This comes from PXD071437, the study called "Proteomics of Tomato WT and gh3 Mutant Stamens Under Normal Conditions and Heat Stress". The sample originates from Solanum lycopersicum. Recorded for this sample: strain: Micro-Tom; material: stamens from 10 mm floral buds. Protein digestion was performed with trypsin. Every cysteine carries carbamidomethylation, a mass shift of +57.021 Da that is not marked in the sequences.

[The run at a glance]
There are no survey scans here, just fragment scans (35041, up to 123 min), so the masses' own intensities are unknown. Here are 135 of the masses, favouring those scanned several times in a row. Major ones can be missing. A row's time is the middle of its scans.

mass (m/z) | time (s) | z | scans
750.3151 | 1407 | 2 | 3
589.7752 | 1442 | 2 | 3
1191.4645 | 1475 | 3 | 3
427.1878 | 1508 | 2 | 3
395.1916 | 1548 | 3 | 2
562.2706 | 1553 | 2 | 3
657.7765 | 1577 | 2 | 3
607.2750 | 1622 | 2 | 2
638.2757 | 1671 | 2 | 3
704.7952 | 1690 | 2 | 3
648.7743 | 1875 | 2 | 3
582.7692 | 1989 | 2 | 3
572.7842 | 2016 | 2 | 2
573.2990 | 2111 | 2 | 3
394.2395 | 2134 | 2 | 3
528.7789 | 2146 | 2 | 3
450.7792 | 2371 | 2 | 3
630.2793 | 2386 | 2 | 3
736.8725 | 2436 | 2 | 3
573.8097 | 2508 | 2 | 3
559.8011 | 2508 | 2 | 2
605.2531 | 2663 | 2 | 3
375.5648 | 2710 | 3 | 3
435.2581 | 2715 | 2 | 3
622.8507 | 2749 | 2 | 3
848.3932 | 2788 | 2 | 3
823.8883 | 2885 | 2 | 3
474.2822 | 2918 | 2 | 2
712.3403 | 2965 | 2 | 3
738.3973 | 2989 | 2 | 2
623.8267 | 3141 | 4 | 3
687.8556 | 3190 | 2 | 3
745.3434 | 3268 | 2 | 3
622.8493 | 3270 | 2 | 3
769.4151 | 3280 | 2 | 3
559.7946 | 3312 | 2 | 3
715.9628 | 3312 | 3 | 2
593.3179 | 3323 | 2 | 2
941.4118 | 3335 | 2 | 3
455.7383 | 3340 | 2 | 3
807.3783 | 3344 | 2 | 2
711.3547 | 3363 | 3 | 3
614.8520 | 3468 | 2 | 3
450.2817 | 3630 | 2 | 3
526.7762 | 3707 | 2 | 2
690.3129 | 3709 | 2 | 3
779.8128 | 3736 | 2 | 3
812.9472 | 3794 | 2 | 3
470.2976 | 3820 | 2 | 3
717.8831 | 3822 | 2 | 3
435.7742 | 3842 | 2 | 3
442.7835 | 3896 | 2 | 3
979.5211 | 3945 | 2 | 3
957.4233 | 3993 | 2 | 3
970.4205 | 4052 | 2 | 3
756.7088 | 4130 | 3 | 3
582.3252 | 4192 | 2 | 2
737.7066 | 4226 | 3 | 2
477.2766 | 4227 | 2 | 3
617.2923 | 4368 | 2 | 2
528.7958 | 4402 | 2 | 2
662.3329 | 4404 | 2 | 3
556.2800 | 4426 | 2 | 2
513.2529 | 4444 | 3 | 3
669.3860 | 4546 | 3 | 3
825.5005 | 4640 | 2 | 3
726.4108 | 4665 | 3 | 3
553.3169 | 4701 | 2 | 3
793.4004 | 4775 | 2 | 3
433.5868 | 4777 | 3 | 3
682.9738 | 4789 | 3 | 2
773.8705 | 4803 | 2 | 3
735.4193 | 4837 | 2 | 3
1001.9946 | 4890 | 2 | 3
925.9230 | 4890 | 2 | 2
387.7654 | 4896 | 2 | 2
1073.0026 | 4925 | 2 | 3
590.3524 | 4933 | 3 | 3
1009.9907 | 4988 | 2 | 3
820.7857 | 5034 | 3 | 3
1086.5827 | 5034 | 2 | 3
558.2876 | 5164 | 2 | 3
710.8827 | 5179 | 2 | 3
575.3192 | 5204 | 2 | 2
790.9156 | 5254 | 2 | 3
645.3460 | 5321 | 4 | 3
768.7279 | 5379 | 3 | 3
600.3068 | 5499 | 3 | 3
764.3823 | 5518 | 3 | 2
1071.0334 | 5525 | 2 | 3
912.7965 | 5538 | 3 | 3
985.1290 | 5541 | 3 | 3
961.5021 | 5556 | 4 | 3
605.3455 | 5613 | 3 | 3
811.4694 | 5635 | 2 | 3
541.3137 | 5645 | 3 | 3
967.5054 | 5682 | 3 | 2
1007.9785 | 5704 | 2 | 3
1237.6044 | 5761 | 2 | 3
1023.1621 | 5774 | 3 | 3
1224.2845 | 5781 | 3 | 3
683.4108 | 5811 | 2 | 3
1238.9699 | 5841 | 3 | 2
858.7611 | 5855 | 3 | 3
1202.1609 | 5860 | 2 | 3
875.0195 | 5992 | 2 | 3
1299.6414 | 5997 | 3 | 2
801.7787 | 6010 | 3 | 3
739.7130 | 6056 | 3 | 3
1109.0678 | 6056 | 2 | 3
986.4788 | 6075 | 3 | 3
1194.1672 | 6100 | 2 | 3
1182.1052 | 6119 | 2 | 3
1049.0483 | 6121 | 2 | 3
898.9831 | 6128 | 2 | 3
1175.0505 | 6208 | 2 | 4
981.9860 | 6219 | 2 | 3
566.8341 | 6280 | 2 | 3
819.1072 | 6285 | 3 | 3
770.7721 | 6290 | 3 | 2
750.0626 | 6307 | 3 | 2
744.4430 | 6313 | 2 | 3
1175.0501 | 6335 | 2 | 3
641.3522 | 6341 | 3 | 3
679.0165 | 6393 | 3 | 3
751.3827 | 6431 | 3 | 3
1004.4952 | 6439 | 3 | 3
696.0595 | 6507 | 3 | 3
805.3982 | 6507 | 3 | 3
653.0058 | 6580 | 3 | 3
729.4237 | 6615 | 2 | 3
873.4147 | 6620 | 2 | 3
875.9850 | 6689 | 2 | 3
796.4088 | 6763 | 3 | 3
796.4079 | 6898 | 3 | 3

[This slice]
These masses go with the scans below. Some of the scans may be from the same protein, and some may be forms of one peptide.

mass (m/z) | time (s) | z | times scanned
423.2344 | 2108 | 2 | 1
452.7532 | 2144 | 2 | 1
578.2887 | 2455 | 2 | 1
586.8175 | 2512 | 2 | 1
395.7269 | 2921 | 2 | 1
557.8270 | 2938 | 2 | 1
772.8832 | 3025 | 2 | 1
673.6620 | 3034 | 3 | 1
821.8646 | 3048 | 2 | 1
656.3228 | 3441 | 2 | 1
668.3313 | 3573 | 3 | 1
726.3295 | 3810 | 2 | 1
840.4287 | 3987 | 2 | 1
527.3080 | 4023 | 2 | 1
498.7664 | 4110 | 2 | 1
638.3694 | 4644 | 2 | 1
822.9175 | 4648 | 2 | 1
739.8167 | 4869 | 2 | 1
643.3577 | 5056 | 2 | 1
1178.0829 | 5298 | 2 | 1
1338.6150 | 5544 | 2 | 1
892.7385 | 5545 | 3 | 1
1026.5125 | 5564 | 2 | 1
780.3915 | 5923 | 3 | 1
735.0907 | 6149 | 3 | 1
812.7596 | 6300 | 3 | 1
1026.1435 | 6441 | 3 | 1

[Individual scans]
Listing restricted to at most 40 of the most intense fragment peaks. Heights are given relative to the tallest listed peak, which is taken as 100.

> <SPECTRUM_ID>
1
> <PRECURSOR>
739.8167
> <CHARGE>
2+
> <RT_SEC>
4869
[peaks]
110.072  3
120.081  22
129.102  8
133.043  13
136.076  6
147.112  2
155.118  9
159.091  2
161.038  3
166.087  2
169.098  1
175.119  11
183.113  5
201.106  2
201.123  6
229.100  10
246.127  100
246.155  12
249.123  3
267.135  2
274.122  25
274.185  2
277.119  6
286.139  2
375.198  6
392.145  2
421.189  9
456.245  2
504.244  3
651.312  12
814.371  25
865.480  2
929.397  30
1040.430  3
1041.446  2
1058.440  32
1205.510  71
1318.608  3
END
Hits: {"CLFEDYFEEAR": "near certain"}
Identified fragments:
246.127	a2
1205.510	y9
1058.440	y8
929.397	y7
814.371	y6
274.122	b2
120.081	immonium F
133.043	a1
651.312	y5
246.155	y2
175.119	y1
421.189	b3
375.198	y3
136.076	immonium Y
277.119	int FE
1040.430	y8-H2O
504.244	y4
249.123	int FE-CO
392.145	int FED

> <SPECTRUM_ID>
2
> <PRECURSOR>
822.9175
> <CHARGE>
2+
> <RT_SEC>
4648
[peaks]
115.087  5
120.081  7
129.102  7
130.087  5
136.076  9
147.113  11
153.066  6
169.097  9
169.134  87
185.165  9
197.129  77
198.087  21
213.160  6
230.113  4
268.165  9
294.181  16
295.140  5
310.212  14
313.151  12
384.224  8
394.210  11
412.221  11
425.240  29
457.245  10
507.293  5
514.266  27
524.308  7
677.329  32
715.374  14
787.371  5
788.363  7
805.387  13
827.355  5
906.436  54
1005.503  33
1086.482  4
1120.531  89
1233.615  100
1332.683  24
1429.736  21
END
Hits: {"GSAPVIDVTQYGYFK": "near certain"}
Identified fragments:
1233.615	y10
1120.531	y9
169.134	int PV-CO
197.129	int PV
906.436	y7
1005.503	y8
677.329	y5
425.240	int PVID
514.266	y4
1332.683	y11
198.087	b3-H2O
1429.736	y12
294.181	y2
715.374	y12^2
310.212	int PVI
805.387	y6
313.151	b4
147.113	y1
394.210	b5-H2O
412.221	b5
457.245	y3
169.097	int AP
136.076	immonium Y
268.165	int APV
185.165	int VI-CO
384.224	a5
788.363	y6-NH3
129.102	y1-H2O
524.308	int PVIDV
120.081	immonium F
213.160	int VI
507.293	b6-H2O
295.140	b4-H2O
130.087	y1-NH3
230.113	int TQ

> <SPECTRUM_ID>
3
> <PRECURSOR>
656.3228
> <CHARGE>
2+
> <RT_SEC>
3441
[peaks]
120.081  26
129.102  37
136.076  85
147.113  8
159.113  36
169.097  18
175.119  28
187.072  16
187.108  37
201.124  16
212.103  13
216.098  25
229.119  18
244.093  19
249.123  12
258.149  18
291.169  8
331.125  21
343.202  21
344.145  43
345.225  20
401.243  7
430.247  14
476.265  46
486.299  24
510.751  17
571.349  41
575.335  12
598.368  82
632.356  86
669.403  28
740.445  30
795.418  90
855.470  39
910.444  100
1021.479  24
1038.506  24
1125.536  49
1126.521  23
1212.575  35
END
Hits: {"VSSQDYGVMGLR": "near certain"}
Identified fragments:
910.444	y8
795.418	y7
632.356	y6
136.076	immonium Y
1125.536	y10
476.265	y4
187.108	b2
159.113	a2
1212.575	y11
175.119	y1
216.098	int SQ
1038.506	y9
1021.479	y9-NH3
331.125	int SQD
345.225	y3
244.093	int QD
169.097	b2-H2O
510.751	y9-H2O^2
575.335	y5
Another precursor seems to contribute: LDDLDAAPAAIAR/2 at m/z 656.35, with b2 229.119, b3 344.145, y6 598.368, y7 669.403, y8 740.445, y9 855.470

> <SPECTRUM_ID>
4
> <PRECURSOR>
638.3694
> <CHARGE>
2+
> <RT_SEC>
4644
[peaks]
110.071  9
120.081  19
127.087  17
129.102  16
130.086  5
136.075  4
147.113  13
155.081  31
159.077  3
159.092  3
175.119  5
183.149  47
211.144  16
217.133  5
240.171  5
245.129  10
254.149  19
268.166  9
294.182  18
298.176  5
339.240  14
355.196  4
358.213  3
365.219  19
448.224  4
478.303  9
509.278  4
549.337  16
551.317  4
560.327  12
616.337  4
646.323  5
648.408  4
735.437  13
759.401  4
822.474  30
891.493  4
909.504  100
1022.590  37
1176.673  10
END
Hits: {"VGPLSSSVALAFK": "near certain"}
Identified fragments:
909.504	y9
183.149	int PL-CO
1022.590	y10
155.081	int GP
822.474	y8
120.081	immonium F
254.149	b3
365.219	y3
294.182	y2
127.087	int GP-CO
129.102	a2
211.144	int PL
549.337	y5
735.437	y7
147.113	y1
560.327	y11^2
1176.673	y12
268.166	int GPL
478.303	y4
130.086	y1-NH3
298.176	int PLS
648.408	y6
551.317	y11-H2O^2
891.493	y9-H2O
355.196	int GPLS

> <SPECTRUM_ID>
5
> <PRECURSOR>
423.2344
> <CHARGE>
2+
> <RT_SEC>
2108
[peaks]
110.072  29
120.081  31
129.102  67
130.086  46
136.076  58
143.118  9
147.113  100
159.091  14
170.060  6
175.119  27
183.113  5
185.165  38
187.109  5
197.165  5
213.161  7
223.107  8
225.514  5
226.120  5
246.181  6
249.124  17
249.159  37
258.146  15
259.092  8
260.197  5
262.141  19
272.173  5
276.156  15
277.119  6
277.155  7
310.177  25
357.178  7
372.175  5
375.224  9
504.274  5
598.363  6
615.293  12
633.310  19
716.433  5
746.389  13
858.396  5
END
Hits: {"VIEELDK": "near certain"}
Identified fragments:
147.113	y1
129.102	y1-H2O
130.086	y1-NH3
185.165	a2
633.310	y5
262.141	y2
746.389	y6
615.293	y5-H2O
375.224	y3
213.161	b2
372.175	int IEE

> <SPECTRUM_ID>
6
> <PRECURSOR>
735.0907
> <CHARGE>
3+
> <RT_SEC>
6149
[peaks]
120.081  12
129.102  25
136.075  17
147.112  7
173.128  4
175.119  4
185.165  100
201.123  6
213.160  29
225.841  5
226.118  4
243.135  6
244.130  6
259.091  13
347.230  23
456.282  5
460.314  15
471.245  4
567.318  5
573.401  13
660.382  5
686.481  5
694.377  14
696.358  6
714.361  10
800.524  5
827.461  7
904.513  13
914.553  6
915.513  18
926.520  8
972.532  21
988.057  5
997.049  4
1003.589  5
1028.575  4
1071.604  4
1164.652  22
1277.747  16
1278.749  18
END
Hits: {"VIEELDKVLSYNNLLISLK": "near certain"}
Identified fragments:
185.165	a2
213.160	b2
129.102	y1-H2O
347.230	y3
1164.652	y10
972.532	b17^2
1278.749	y11+i
136.075	immonium Y
1277.747	y11
460.314	y4
573.401	y5
259.091	int EE
926.520	b8
827.461	b7
147.112	y1
244.130	int DK
914.553	y8
243.135	int IE
201.123	int LS
800.524	y7
456.282	int LDKV
686.481	y6
173.128	int LS-CO
471.245	b4

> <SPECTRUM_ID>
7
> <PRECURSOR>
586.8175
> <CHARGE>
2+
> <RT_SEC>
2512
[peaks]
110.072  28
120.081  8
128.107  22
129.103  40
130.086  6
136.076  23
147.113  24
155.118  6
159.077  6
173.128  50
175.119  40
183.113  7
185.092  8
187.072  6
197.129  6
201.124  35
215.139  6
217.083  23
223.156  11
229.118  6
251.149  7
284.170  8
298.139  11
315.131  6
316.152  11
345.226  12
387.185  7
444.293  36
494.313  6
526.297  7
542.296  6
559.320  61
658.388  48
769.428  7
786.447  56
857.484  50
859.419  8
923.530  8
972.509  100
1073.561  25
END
Hits: {"VTDAQVDVAVR": "near certain"}
Identified fragments:
972.509	y9
559.320	y5
786.447	y7
173.128	a2
857.484	y8
658.388	y6
175.119	y1
444.293	y4
201.124	b2
1073.561	y10
217.083	int TD
345.226	y3
316.152	b3
298.139	b3-H2O
183.113	b2-H2O
387.185	b4
769.428	y7-NH3
159.077	int DA-CO
187.072	int DA
315.131	int DAQ
542.296	y5-NH3

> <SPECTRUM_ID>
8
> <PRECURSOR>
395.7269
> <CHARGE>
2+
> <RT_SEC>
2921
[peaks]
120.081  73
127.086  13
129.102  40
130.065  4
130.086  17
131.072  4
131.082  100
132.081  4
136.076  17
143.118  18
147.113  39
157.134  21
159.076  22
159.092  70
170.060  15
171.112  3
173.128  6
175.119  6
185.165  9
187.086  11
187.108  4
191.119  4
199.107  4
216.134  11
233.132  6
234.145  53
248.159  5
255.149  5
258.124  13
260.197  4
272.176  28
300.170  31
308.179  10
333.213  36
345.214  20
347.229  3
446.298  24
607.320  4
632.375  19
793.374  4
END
Hits: {"SAWLVSK": "very likely"}
Identified fragments:
131.082	a2
159.092	immonium W
234.145	y2
129.102	y1-H2O
147.113	y1
333.213	y3
300.170	int WL
272.176	int WL-CO
446.298	y4
159.076	b2
632.375	y5
130.086	y1-NH3
258.124	int AW
216.134	y2-H2O
308.179	y5-NH3^2
187.108	int VS

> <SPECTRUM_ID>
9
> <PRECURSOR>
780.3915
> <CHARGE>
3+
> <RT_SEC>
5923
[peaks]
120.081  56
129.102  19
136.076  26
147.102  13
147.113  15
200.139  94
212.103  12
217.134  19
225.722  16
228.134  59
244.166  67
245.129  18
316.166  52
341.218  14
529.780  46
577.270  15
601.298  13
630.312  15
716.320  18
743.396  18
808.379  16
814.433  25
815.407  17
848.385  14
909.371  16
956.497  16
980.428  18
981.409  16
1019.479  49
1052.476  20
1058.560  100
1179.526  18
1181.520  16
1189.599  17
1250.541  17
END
Hits: {"YGSSNLSVGATLMPFALGDDVPK": "very likely"}
Identified fragments:
1058.560	y10
200.139	int NL-CO
244.166	y2
228.134	int NL
120.081	immonium F
316.166	int PFA
1019.479	b11-H2O
529.780	y10^2
136.076	immonium Y
814.433	y8
129.102	y1-H2O
217.134	int PF-CO
245.129	int PF
743.396	y7
1189.599	y11
808.379	b8
147.113	y1
630.312	y6
848.385	b9-NH3
601.298	int PFALGD

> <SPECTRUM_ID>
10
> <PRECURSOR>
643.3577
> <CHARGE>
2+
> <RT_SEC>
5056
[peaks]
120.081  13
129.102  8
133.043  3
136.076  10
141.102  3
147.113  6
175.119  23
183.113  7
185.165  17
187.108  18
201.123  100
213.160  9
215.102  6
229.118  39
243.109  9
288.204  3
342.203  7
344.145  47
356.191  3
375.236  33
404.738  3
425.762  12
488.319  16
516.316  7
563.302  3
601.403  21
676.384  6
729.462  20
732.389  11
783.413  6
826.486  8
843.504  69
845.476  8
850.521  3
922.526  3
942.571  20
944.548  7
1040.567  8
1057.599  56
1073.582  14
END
Hits: {"DIDVNQLISLR": "near certain"}
Identified fragments:
201.123	a2
843.504	y7
1057.599	y9
344.145	b3
229.118	b2
375.236	y3
175.119	y1
601.403	y5
729.462	y6
942.571	y8
187.108	int DV-CO
488.319	y4
243.109	int NQ
1040.567	y9-NH3
215.102	int DV
356.191	int NQL
288.204	y2
Another precursor seems to contribute: LVEVLTDLVER/2 at m/z 643.37, with b2 213.160, b3 342.203, y4 516.316, y6 732.389, y7 845.476, y9 1073.582

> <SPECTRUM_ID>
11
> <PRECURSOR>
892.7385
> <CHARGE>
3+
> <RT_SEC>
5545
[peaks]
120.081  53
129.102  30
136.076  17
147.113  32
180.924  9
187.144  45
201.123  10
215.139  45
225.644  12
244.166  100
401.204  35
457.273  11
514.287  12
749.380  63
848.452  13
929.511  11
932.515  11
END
Hits: {"TLADIFSSGTGEFDEEEVYENVPK": "very likely"}
Identified fragments:
244.166	y2
749.380	y6
120.081	immonium F
215.139	b2
187.144	a2
401.204	b4
147.113	y1
129.102	y1-H2O
136.076	immonium Y
848.452	y7
514.287	b5
457.273	y4

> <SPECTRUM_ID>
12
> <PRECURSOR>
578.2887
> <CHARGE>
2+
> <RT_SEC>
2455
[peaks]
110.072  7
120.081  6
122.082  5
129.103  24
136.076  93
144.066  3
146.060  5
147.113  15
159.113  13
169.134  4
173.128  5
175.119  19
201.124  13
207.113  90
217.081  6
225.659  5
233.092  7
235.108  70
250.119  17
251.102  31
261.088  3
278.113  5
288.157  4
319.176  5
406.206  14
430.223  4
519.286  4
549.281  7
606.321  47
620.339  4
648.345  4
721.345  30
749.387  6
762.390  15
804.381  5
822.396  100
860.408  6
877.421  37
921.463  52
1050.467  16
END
Hits: {"AYVTDSLSSGR": "very likely"}
Identified fragments:
822.396	y8
136.076	immonium Y
207.113	a2
235.108	b2
921.463	y9
606.321	y6
721.345	y7
175.119	y1
406.206	y4
201.124	int VT
217.081	int TD
804.381	y8-H2O
173.128	int VT-CO
319.176	y3
519.286	y5
288.157	int SLS

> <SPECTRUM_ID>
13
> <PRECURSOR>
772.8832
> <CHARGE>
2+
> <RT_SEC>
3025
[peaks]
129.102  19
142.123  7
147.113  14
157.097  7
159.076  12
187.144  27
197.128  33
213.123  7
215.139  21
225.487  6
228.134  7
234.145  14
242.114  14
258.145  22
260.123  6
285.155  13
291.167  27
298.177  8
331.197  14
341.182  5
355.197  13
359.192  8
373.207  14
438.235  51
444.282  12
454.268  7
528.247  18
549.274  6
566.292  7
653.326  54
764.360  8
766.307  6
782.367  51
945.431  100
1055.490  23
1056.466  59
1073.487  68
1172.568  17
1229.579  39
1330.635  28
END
Hits: {"LTTGVQYESQFGSK": "near certain"}
Identified fragments:
945.431	y8
1073.487	y9
1056.466	y9-NH3
653.326	y6
782.367	y7
438.235	y4
1229.579	y11
197.128	b2-H2O
1330.635	y12
187.144	a2
291.167	y3
1055.490	y9-H2O
258.145	int TGV
215.139	b2
129.102	y1-H2O
528.247	y9-H2O^2
1172.568	y10
242.114	int TTG-H2O
147.113	y1
234.145	y2
373.207	b4
355.197	b4-H2O
285.155	int GVQ
159.076	int TG
298.177	b3-H2O
359.192	int TTGV
764.360	p-NH3^2
566.292	y5
228.134	int VQ
157.097	int GV
454.268	b5-H2O
260.123	int TTG
549.274	y5-NH3

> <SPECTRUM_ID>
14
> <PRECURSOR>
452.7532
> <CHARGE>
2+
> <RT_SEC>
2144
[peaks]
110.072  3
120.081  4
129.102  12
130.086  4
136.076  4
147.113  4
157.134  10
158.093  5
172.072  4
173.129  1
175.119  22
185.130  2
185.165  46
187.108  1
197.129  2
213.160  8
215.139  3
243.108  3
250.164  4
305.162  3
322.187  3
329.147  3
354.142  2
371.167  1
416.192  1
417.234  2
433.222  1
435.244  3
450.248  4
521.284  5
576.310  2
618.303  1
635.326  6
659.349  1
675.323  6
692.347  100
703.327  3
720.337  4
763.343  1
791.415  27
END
Hits: {"IVGNAQFR": "near certain"}
Identified fragments:
692.347	y6
185.165	a2
791.415	y7
175.119	y1
213.160	b2
635.326	y5
675.323	y6-NH3
521.284	y4
158.093	y1-NH3
450.248	y3
120.081	immonium F
172.072	int GN
243.108	int GNA
305.162	y2-NH3
322.187	y2
371.167	int GNAQ
433.222	y3-NH3
618.303	y5-NH3

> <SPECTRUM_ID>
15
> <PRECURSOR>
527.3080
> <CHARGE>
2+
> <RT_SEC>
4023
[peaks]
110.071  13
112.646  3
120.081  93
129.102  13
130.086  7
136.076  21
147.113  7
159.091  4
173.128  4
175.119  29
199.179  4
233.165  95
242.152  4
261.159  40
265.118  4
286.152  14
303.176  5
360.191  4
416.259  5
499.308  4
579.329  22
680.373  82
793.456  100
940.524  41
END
Hits: {"IFITYIQR": "near certain"}
Identified fragments:
793.456	y6
233.165	a2
120.081	immonium F
680.373	y5
940.524	y7
261.159	b2
175.119	y1
579.329	y4
136.076	immonium Y
286.152	y2-NH3
416.259	y3
303.176	y2
265.118	int TY

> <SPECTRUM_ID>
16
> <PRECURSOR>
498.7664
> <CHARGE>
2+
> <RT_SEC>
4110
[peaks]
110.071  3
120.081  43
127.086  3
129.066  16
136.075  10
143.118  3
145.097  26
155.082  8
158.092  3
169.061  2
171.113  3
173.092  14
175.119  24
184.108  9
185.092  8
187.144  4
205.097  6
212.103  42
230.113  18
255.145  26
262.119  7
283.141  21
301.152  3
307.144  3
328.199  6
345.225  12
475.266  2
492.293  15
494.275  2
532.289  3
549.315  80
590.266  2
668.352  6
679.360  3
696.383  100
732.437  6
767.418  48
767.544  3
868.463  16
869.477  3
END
Hits: {"GATAFGFGIR": "near certain"}
Identified fragments:
696.383	y6
549.315	y5
767.418	y7
120.081	immonium F
212.103	b3-H2O
145.097	int AT-CO
175.119	y1
283.141	b4-H2O
230.113	b3
868.463	y8
129.066	b2
492.293	y4
173.092	int AT
345.225	y3
155.082	int AT-H2O
262.119	int GFG
205.097	int FG
328.199	y3-NH3
158.092	y1-NH3
301.152	b4
679.360	y6-NH3
143.118	int GI-CO
532.289	y5-NH3
171.113	int GI
475.266	y4-NH3

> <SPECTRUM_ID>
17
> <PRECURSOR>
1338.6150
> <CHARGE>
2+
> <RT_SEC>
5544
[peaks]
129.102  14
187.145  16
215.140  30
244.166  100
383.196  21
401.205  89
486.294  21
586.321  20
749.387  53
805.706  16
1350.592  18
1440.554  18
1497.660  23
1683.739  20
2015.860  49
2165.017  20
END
Same neutral mass as scan 11, at another charge and at about the same time. Shared peaks include that scan's b2, b4, y2 and y6.
Hits: {"TLADIFSSGTGEFDEEEVYENVPK": "very likely"}
Identified fragments:
244.166	y2
401.205	b4
749.387	y6
2015.860	y18
215.140	b2
1497.660	y12
383.196	b4-H2O
586.321	y5
1683.739	y14
1350.592	y11
187.145	a2
129.102	y1-H2O

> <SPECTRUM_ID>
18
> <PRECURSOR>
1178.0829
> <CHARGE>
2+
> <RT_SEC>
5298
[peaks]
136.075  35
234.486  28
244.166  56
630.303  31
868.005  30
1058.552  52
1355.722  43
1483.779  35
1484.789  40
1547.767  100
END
Compared with scan 9, the neutral mass is about 16.00 Da heavier. The peaks in common include that scan's y2, y6 and y10.
Hits: {"YGSSNLSVGATLM[Oxidation]PFALGDDVPK": "toss-up"}
Identified fragments:
1547.767	y15
244.166	y2
1058.552	y10
1355.722	y13-CH4SO
1484.789	y15-CH4SO+i
1483.779	y15-CH4SO
136.075	immonium Y
630.303	y6

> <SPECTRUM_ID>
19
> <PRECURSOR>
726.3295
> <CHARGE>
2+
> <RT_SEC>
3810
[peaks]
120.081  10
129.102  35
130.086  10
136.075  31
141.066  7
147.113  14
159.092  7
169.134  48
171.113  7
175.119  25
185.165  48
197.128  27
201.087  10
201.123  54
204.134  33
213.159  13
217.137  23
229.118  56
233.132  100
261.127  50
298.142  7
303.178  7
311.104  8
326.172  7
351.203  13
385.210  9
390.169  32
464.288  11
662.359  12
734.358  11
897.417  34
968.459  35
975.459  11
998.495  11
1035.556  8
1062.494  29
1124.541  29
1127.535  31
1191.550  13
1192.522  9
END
Hits: {"M[Oxidation]LESSYNM[Oxidation]LFGK": "near certain"}
Identified fragments:
233.132	a2
261.127	b2
129.102	y1-H2O
204.134	y2
390.169	b3
136.075	immonium Y
1127.535	y10-CH4SO
1062.494	y9
197.128	b2-CH4SO
147.113	y1
351.203	y3
998.495	y9-CH4SO
464.288	y4
975.459	y8
130.086	y1-NH3
120.081	immonium F
326.172	b3-CH4SO

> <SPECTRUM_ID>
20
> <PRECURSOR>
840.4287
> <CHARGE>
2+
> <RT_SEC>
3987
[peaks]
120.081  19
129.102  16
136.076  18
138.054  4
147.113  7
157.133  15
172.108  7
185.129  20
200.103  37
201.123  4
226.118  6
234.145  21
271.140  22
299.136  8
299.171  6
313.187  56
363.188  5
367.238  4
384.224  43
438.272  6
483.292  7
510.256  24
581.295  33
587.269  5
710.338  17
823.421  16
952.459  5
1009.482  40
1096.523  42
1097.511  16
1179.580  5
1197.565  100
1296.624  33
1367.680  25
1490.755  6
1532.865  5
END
Hits: {"LAQAVTSGELEAFESK": "near certain"}
Identified fragments:
1197.565	y11
313.187	b3
384.224	b4
1096.523	y10
1009.482	y9
200.103	int AQ
581.295	y5
1296.624	y12
1367.680	y13
510.256	y4
271.140	int AQA
234.145	y2
185.129	b2
120.081	immonium F
710.338	y6
129.102	y1-H2O
823.421	y7
157.133	a2
172.108	int AQ-CO
147.113	y1
483.292	b5
299.171	int QAV
952.459	y8
363.188	y3
201.123	int VT

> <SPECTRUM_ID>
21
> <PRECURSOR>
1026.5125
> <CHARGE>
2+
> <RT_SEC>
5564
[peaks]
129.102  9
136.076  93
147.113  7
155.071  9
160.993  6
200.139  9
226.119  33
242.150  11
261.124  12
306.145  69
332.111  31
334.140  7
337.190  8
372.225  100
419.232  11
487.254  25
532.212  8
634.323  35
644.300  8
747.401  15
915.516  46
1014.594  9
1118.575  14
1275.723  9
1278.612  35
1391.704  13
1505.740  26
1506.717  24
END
Hits: {"AAYLQNLCEELIFDPQK": "near certain"}
Identified fragments:
372.225	y3
136.076	immonium Y
306.145	b3
1278.612	y10
634.323	y5
226.119	int PQ
1505.740	y12
487.254	y4
747.401	y6
1118.575	y9
1391.704	y11
242.150	int LQ
419.232	b4
129.102	y1-H2O
644.300	b6-NH3
532.212	int LCEE
147.113	y1

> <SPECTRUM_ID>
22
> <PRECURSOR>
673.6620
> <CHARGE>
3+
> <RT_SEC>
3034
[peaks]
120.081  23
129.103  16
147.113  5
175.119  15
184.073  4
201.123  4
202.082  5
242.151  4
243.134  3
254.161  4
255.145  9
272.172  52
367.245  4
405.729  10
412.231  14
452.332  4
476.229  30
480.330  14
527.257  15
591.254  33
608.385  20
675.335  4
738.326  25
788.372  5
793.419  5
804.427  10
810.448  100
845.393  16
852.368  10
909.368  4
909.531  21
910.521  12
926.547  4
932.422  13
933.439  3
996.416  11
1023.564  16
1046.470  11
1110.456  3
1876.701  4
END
Hits: {"RPLLQSDVNSGNFDGM[Oxidation]PR": "near certain"}
Identified fragments:
810.448	b7
272.172	y2
591.254	y5
476.229	y4
738.326	y6
120.081	immonium F
608.385	b5
1023.564	b9
845.393	y8-CH4SO
527.257	y5-CH4SO
175.119	y1
480.330	b4
412.231	y4-CH4SO
932.422	y9-CH4SO
1046.470	y10-CH4SO
996.416	y9
852.368	y7
405.729	b7^2
255.145	y2-NH3
788.372	y7-CH4SO
202.082	int NS
793.419	b7-NH3
367.245	b3
254.161	b2
184.073	int NS-H2O
452.332	a4
242.151	int LQ
1110.456	y10

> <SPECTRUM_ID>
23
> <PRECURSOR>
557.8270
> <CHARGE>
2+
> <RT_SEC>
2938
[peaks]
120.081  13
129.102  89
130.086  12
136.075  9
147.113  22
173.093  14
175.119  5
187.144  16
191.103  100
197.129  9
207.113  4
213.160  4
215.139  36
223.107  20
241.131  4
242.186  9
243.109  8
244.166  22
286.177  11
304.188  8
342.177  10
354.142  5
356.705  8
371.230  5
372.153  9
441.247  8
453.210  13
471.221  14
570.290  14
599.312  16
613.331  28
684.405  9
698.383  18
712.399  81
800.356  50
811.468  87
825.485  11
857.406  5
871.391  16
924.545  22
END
Hits: {"IKEGGGAVVLTA": "near certain"}
Identified fragments:
191.103	y2
811.468	b9
712.399	b8
215.139	int LT
613.331	b7
924.545	b10
187.144	int LT-CO
173.093	y2-H2O
286.177	y3-H2O
242.186	b2
684.405	a8
197.129	int LT-H2O
243.109	int GGGA
304.188	y3
356.705	b8^2
371.230	b3
213.160	int VL

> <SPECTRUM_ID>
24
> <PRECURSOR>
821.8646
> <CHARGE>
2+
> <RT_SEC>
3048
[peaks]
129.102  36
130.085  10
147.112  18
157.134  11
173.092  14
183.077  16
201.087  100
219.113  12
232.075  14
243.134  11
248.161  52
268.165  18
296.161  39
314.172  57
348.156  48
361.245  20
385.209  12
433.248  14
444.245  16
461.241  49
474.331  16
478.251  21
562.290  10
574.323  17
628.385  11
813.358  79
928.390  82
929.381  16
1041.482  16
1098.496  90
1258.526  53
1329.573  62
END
Hits: {"EAIACGIDGYDTETK": "near certain"}
Identified fragments:
201.087	b2
1098.496	y10
928.390	y8
813.358	y7
1329.573	y12
314.172	b3
1258.526	y11
248.161	y2
296.161	b3-H2O
129.102	y1-H2O
478.251	y4
147.112	y1
183.077	b2-H2O
1041.482	y9
173.092	a2
232.075	int AC
385.209	b4
130.085	y1-NH3

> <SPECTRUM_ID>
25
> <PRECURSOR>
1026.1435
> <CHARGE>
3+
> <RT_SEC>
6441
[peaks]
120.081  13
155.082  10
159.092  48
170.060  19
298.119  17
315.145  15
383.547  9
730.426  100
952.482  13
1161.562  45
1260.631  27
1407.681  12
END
Hits: {"WQSDVEDPHTFVDLFVSNDDPTLLMR": "toss-up"}
Identified fragments:
730.426	y6
159.092	immonium W
1161.562	y10
1260.631	y11
298.119	b2-NH3
315.145	b2
120.081	immonium F
1407.681	y12

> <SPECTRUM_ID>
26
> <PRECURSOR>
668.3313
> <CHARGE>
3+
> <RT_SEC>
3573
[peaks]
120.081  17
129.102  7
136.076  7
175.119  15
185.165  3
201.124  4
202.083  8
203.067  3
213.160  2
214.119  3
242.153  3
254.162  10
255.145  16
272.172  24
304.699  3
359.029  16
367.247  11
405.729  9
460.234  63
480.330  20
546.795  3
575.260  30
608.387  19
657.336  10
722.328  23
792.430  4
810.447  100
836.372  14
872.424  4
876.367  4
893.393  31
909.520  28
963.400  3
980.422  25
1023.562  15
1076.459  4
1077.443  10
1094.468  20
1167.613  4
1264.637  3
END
Against scan 22, this peptide measures about 15.99 Da lighter. Recurring here: scan 22's b3, b4, b5, b7, b7^2, b9, y1 and y2. Shifted by that mass: scan 22's y4 to 460.234, y5 to 575.260, y6 to 722.328, y7 to 836.372, y9 to 980.422.
Hits: {"RPLLQSDVNSGNFDGMPR": "near certain"}
Identified fragments:
810.447	b7
460.234	y4
893.393	y8
575.260	y5
909.520	b8
980.422	y9
272.172	y2
722.328	y6
1094.468	y10
480.330	b4
608.387	b5
120.081	immonium F
255.145	y2-NH3
175.119	y1
1023.562	b9
836.372	y7
367.247	b3
1077.443	y10-NH3
254.162	b2
405.729	b7^2
202.083	int NS
876.367	y8-NH3
792.430	b7-H2O
1167.613	b11
1076.459	y10-H2O
546.795	b10-H2O^2
1264.637	b12-NH3
304.699	b5^2
214.119	int VN
203.067	int SD
242.153	int LQ
963.400	y9-NH3

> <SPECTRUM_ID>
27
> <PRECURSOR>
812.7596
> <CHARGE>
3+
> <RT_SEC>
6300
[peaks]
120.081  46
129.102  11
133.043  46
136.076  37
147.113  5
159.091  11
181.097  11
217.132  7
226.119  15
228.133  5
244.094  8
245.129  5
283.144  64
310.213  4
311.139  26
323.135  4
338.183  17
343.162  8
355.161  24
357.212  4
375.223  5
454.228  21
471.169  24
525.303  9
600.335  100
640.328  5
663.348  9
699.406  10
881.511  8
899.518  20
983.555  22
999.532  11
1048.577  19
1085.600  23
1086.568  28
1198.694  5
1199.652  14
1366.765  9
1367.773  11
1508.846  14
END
Hits: {"FYCPTVNIDKLWSLVPQEVK": "very likely"}
Identified fragments:
600.335	y5
283.144	a2
133.043	immonium C(cam)
120.081	immonium F
136.076	immonium Y
311.139	b2
471.169	b3
355.161	int PQE
1085.600	y9
983.555	y17^2
454.228	int VPQE
899.518	y8
226.119	int PQ
129.102	y1-H2O
159.091	immonium W
699.406	y6
525.303	int PTVNI
881.511	y8-H2O
343.162	int NID
640.328	int PTVNID
147.113	y1
1198.694	y10
375.223	y3
228.133	int NI
357.212	y3-H2O
310.213	int LVP

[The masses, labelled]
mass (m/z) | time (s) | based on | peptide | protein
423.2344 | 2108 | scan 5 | VIEELDK | Protein TIC110, chloroplastic (A0A3Q7IWU6)
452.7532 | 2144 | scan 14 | IVGNAQFR | Uncharacterized protein (A0A3Q7F104)
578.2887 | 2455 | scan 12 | AYVTDSLSSGR | Protein TIC110, chloroplastic (A0A3Q7IWU6)
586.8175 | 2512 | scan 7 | VTDAQVDVAVR | Protein TIC110, chloroplastic (A0A3Q7IWU6)
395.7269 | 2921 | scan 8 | SAWLVSK | Uncharacterized protein (A0A3Q7F104)
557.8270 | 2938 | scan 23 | IKEGGGAVVLTA | Large ribosomal subunit protein uL15/eL18 domain-containing protein (A0A3Q7FRG1)
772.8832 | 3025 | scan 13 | LTTGVQYESQFGSK | Uncharacterized protein (A0A3Q7F104)
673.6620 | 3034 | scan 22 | RPLLQSDVNSGNFDGM[Oxidation]PR | Uncharacterized protein (A0A3Q7F104)
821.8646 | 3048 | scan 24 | EAIACGIDGYDTETK | Protein TIC110, chloroplastic (A0A3Q7IWU6)
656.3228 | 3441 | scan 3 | VSSQDYGVMGLR | Uncharacterized protein (A0A3Q7F104)
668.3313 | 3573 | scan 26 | RPLLQSDVNSGNFDGMPR | Uncharacterized protein (A0A3Q7F104)
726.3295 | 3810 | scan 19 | M[Oxidation]LESSYNM[Oxidation]LFGK | Uncharacterized protein (A0A3Q7F104)
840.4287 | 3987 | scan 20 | LAQAVTSGELEAFESK | Protein TIC110, chloroplastic (A0A3Q7IWU6)
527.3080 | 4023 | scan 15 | IFITYIQR | Protein TIC110, chloroplastic (A0A3Q7IWU6)
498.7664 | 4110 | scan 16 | GATAFGFGIR | Uncharacterized protein (A0A3Q7F104)
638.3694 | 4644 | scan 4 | VGPLSSSVALAFK | Uncharacterized protein (A0A3Q7F104)
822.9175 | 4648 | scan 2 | GSAPVIDVTQYGYFK | Large ribosomal subunit protein uL15/eL18 domain-containing protein (A0A3Q7FRG1)
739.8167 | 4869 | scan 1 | CLFEDYFEEAR | Uncharacterized protein (A0A3Q7F104)
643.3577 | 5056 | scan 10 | DIDVNQLISLR | Protein TIC110, chloroplastic (A0A3Q7IWU6)
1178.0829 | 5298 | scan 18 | YGSSNLSVGATLM[Oxidation]PFALGDDVPK (uncertain) | Uncharacterized protein (A0A3Q7F104), if the peptide is right
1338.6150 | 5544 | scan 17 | TLADIFSSGTGEFDEEEVYENVPK | Protein TIC110, chloroplastic (A0A3Q7IWU6)
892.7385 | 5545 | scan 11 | TLADIFSSGTGEFDEEEVYENVPK | Protein TIC110, chloroplastic (A0A3Q7IWU6)
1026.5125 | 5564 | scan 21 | AAYLQNLCEELIFDPQK | Protein TIC110, chloroplastic (A0A3Q7IWU6)
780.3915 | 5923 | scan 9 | YGSSNLSVGATLMPFALGDDVPK | Uncharacterized protein (A0A3Q7F104)
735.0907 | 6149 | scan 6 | VIEELDKVLSYNNLLISLK | Protein TIC110, chloroplastic (A0A3Q7IWU6)
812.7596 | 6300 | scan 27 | FYCPTVNIDKLWSLVPQEVK | Large ribosomal subunit protein uL15/eL18 domain-containing protein (A0A3Q7FRG1)
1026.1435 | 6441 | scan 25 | WQSDVEDPHTFVDLFVSNDDPTLLMR (uncertain) | Uncharacterized protein (A0A3Q7F104), if the peptide is right

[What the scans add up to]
- Scans 1, 3, 4, 8, 9, 13, 14, 16, 19, 22 and 26: 10 peptides of Uncharacterized protein (A0A3Q7F104). These scans cover residues 33-44, 49-59, 125-132, 182-223, 227-240, 340-352, 372-381 and 418-435 of its 444 residues. Scans 18 and 25 may belong here too.
- Scans 2, 23 and 27: 3 peptides of Large ribosomal subunit protein uL15/eL18 domain-containing protein (LOC101265118, A0A3Q7FRG1). These scans cover residues 68-87, 95-109 and 137-148 of its 148 residues.
- Scans 5, 6, 7, 10, 11, 12, 15, 17, 20, 21 and 24: 10 peptides of Protein TIC110, chloroplastic (LOC101267641, A0A3Q7IWU6). These scans cover residues 282-292, 309-319, 367-385, 422-432, 471-503, 565-579, 607-614 and 862-885 of its 1005 residues.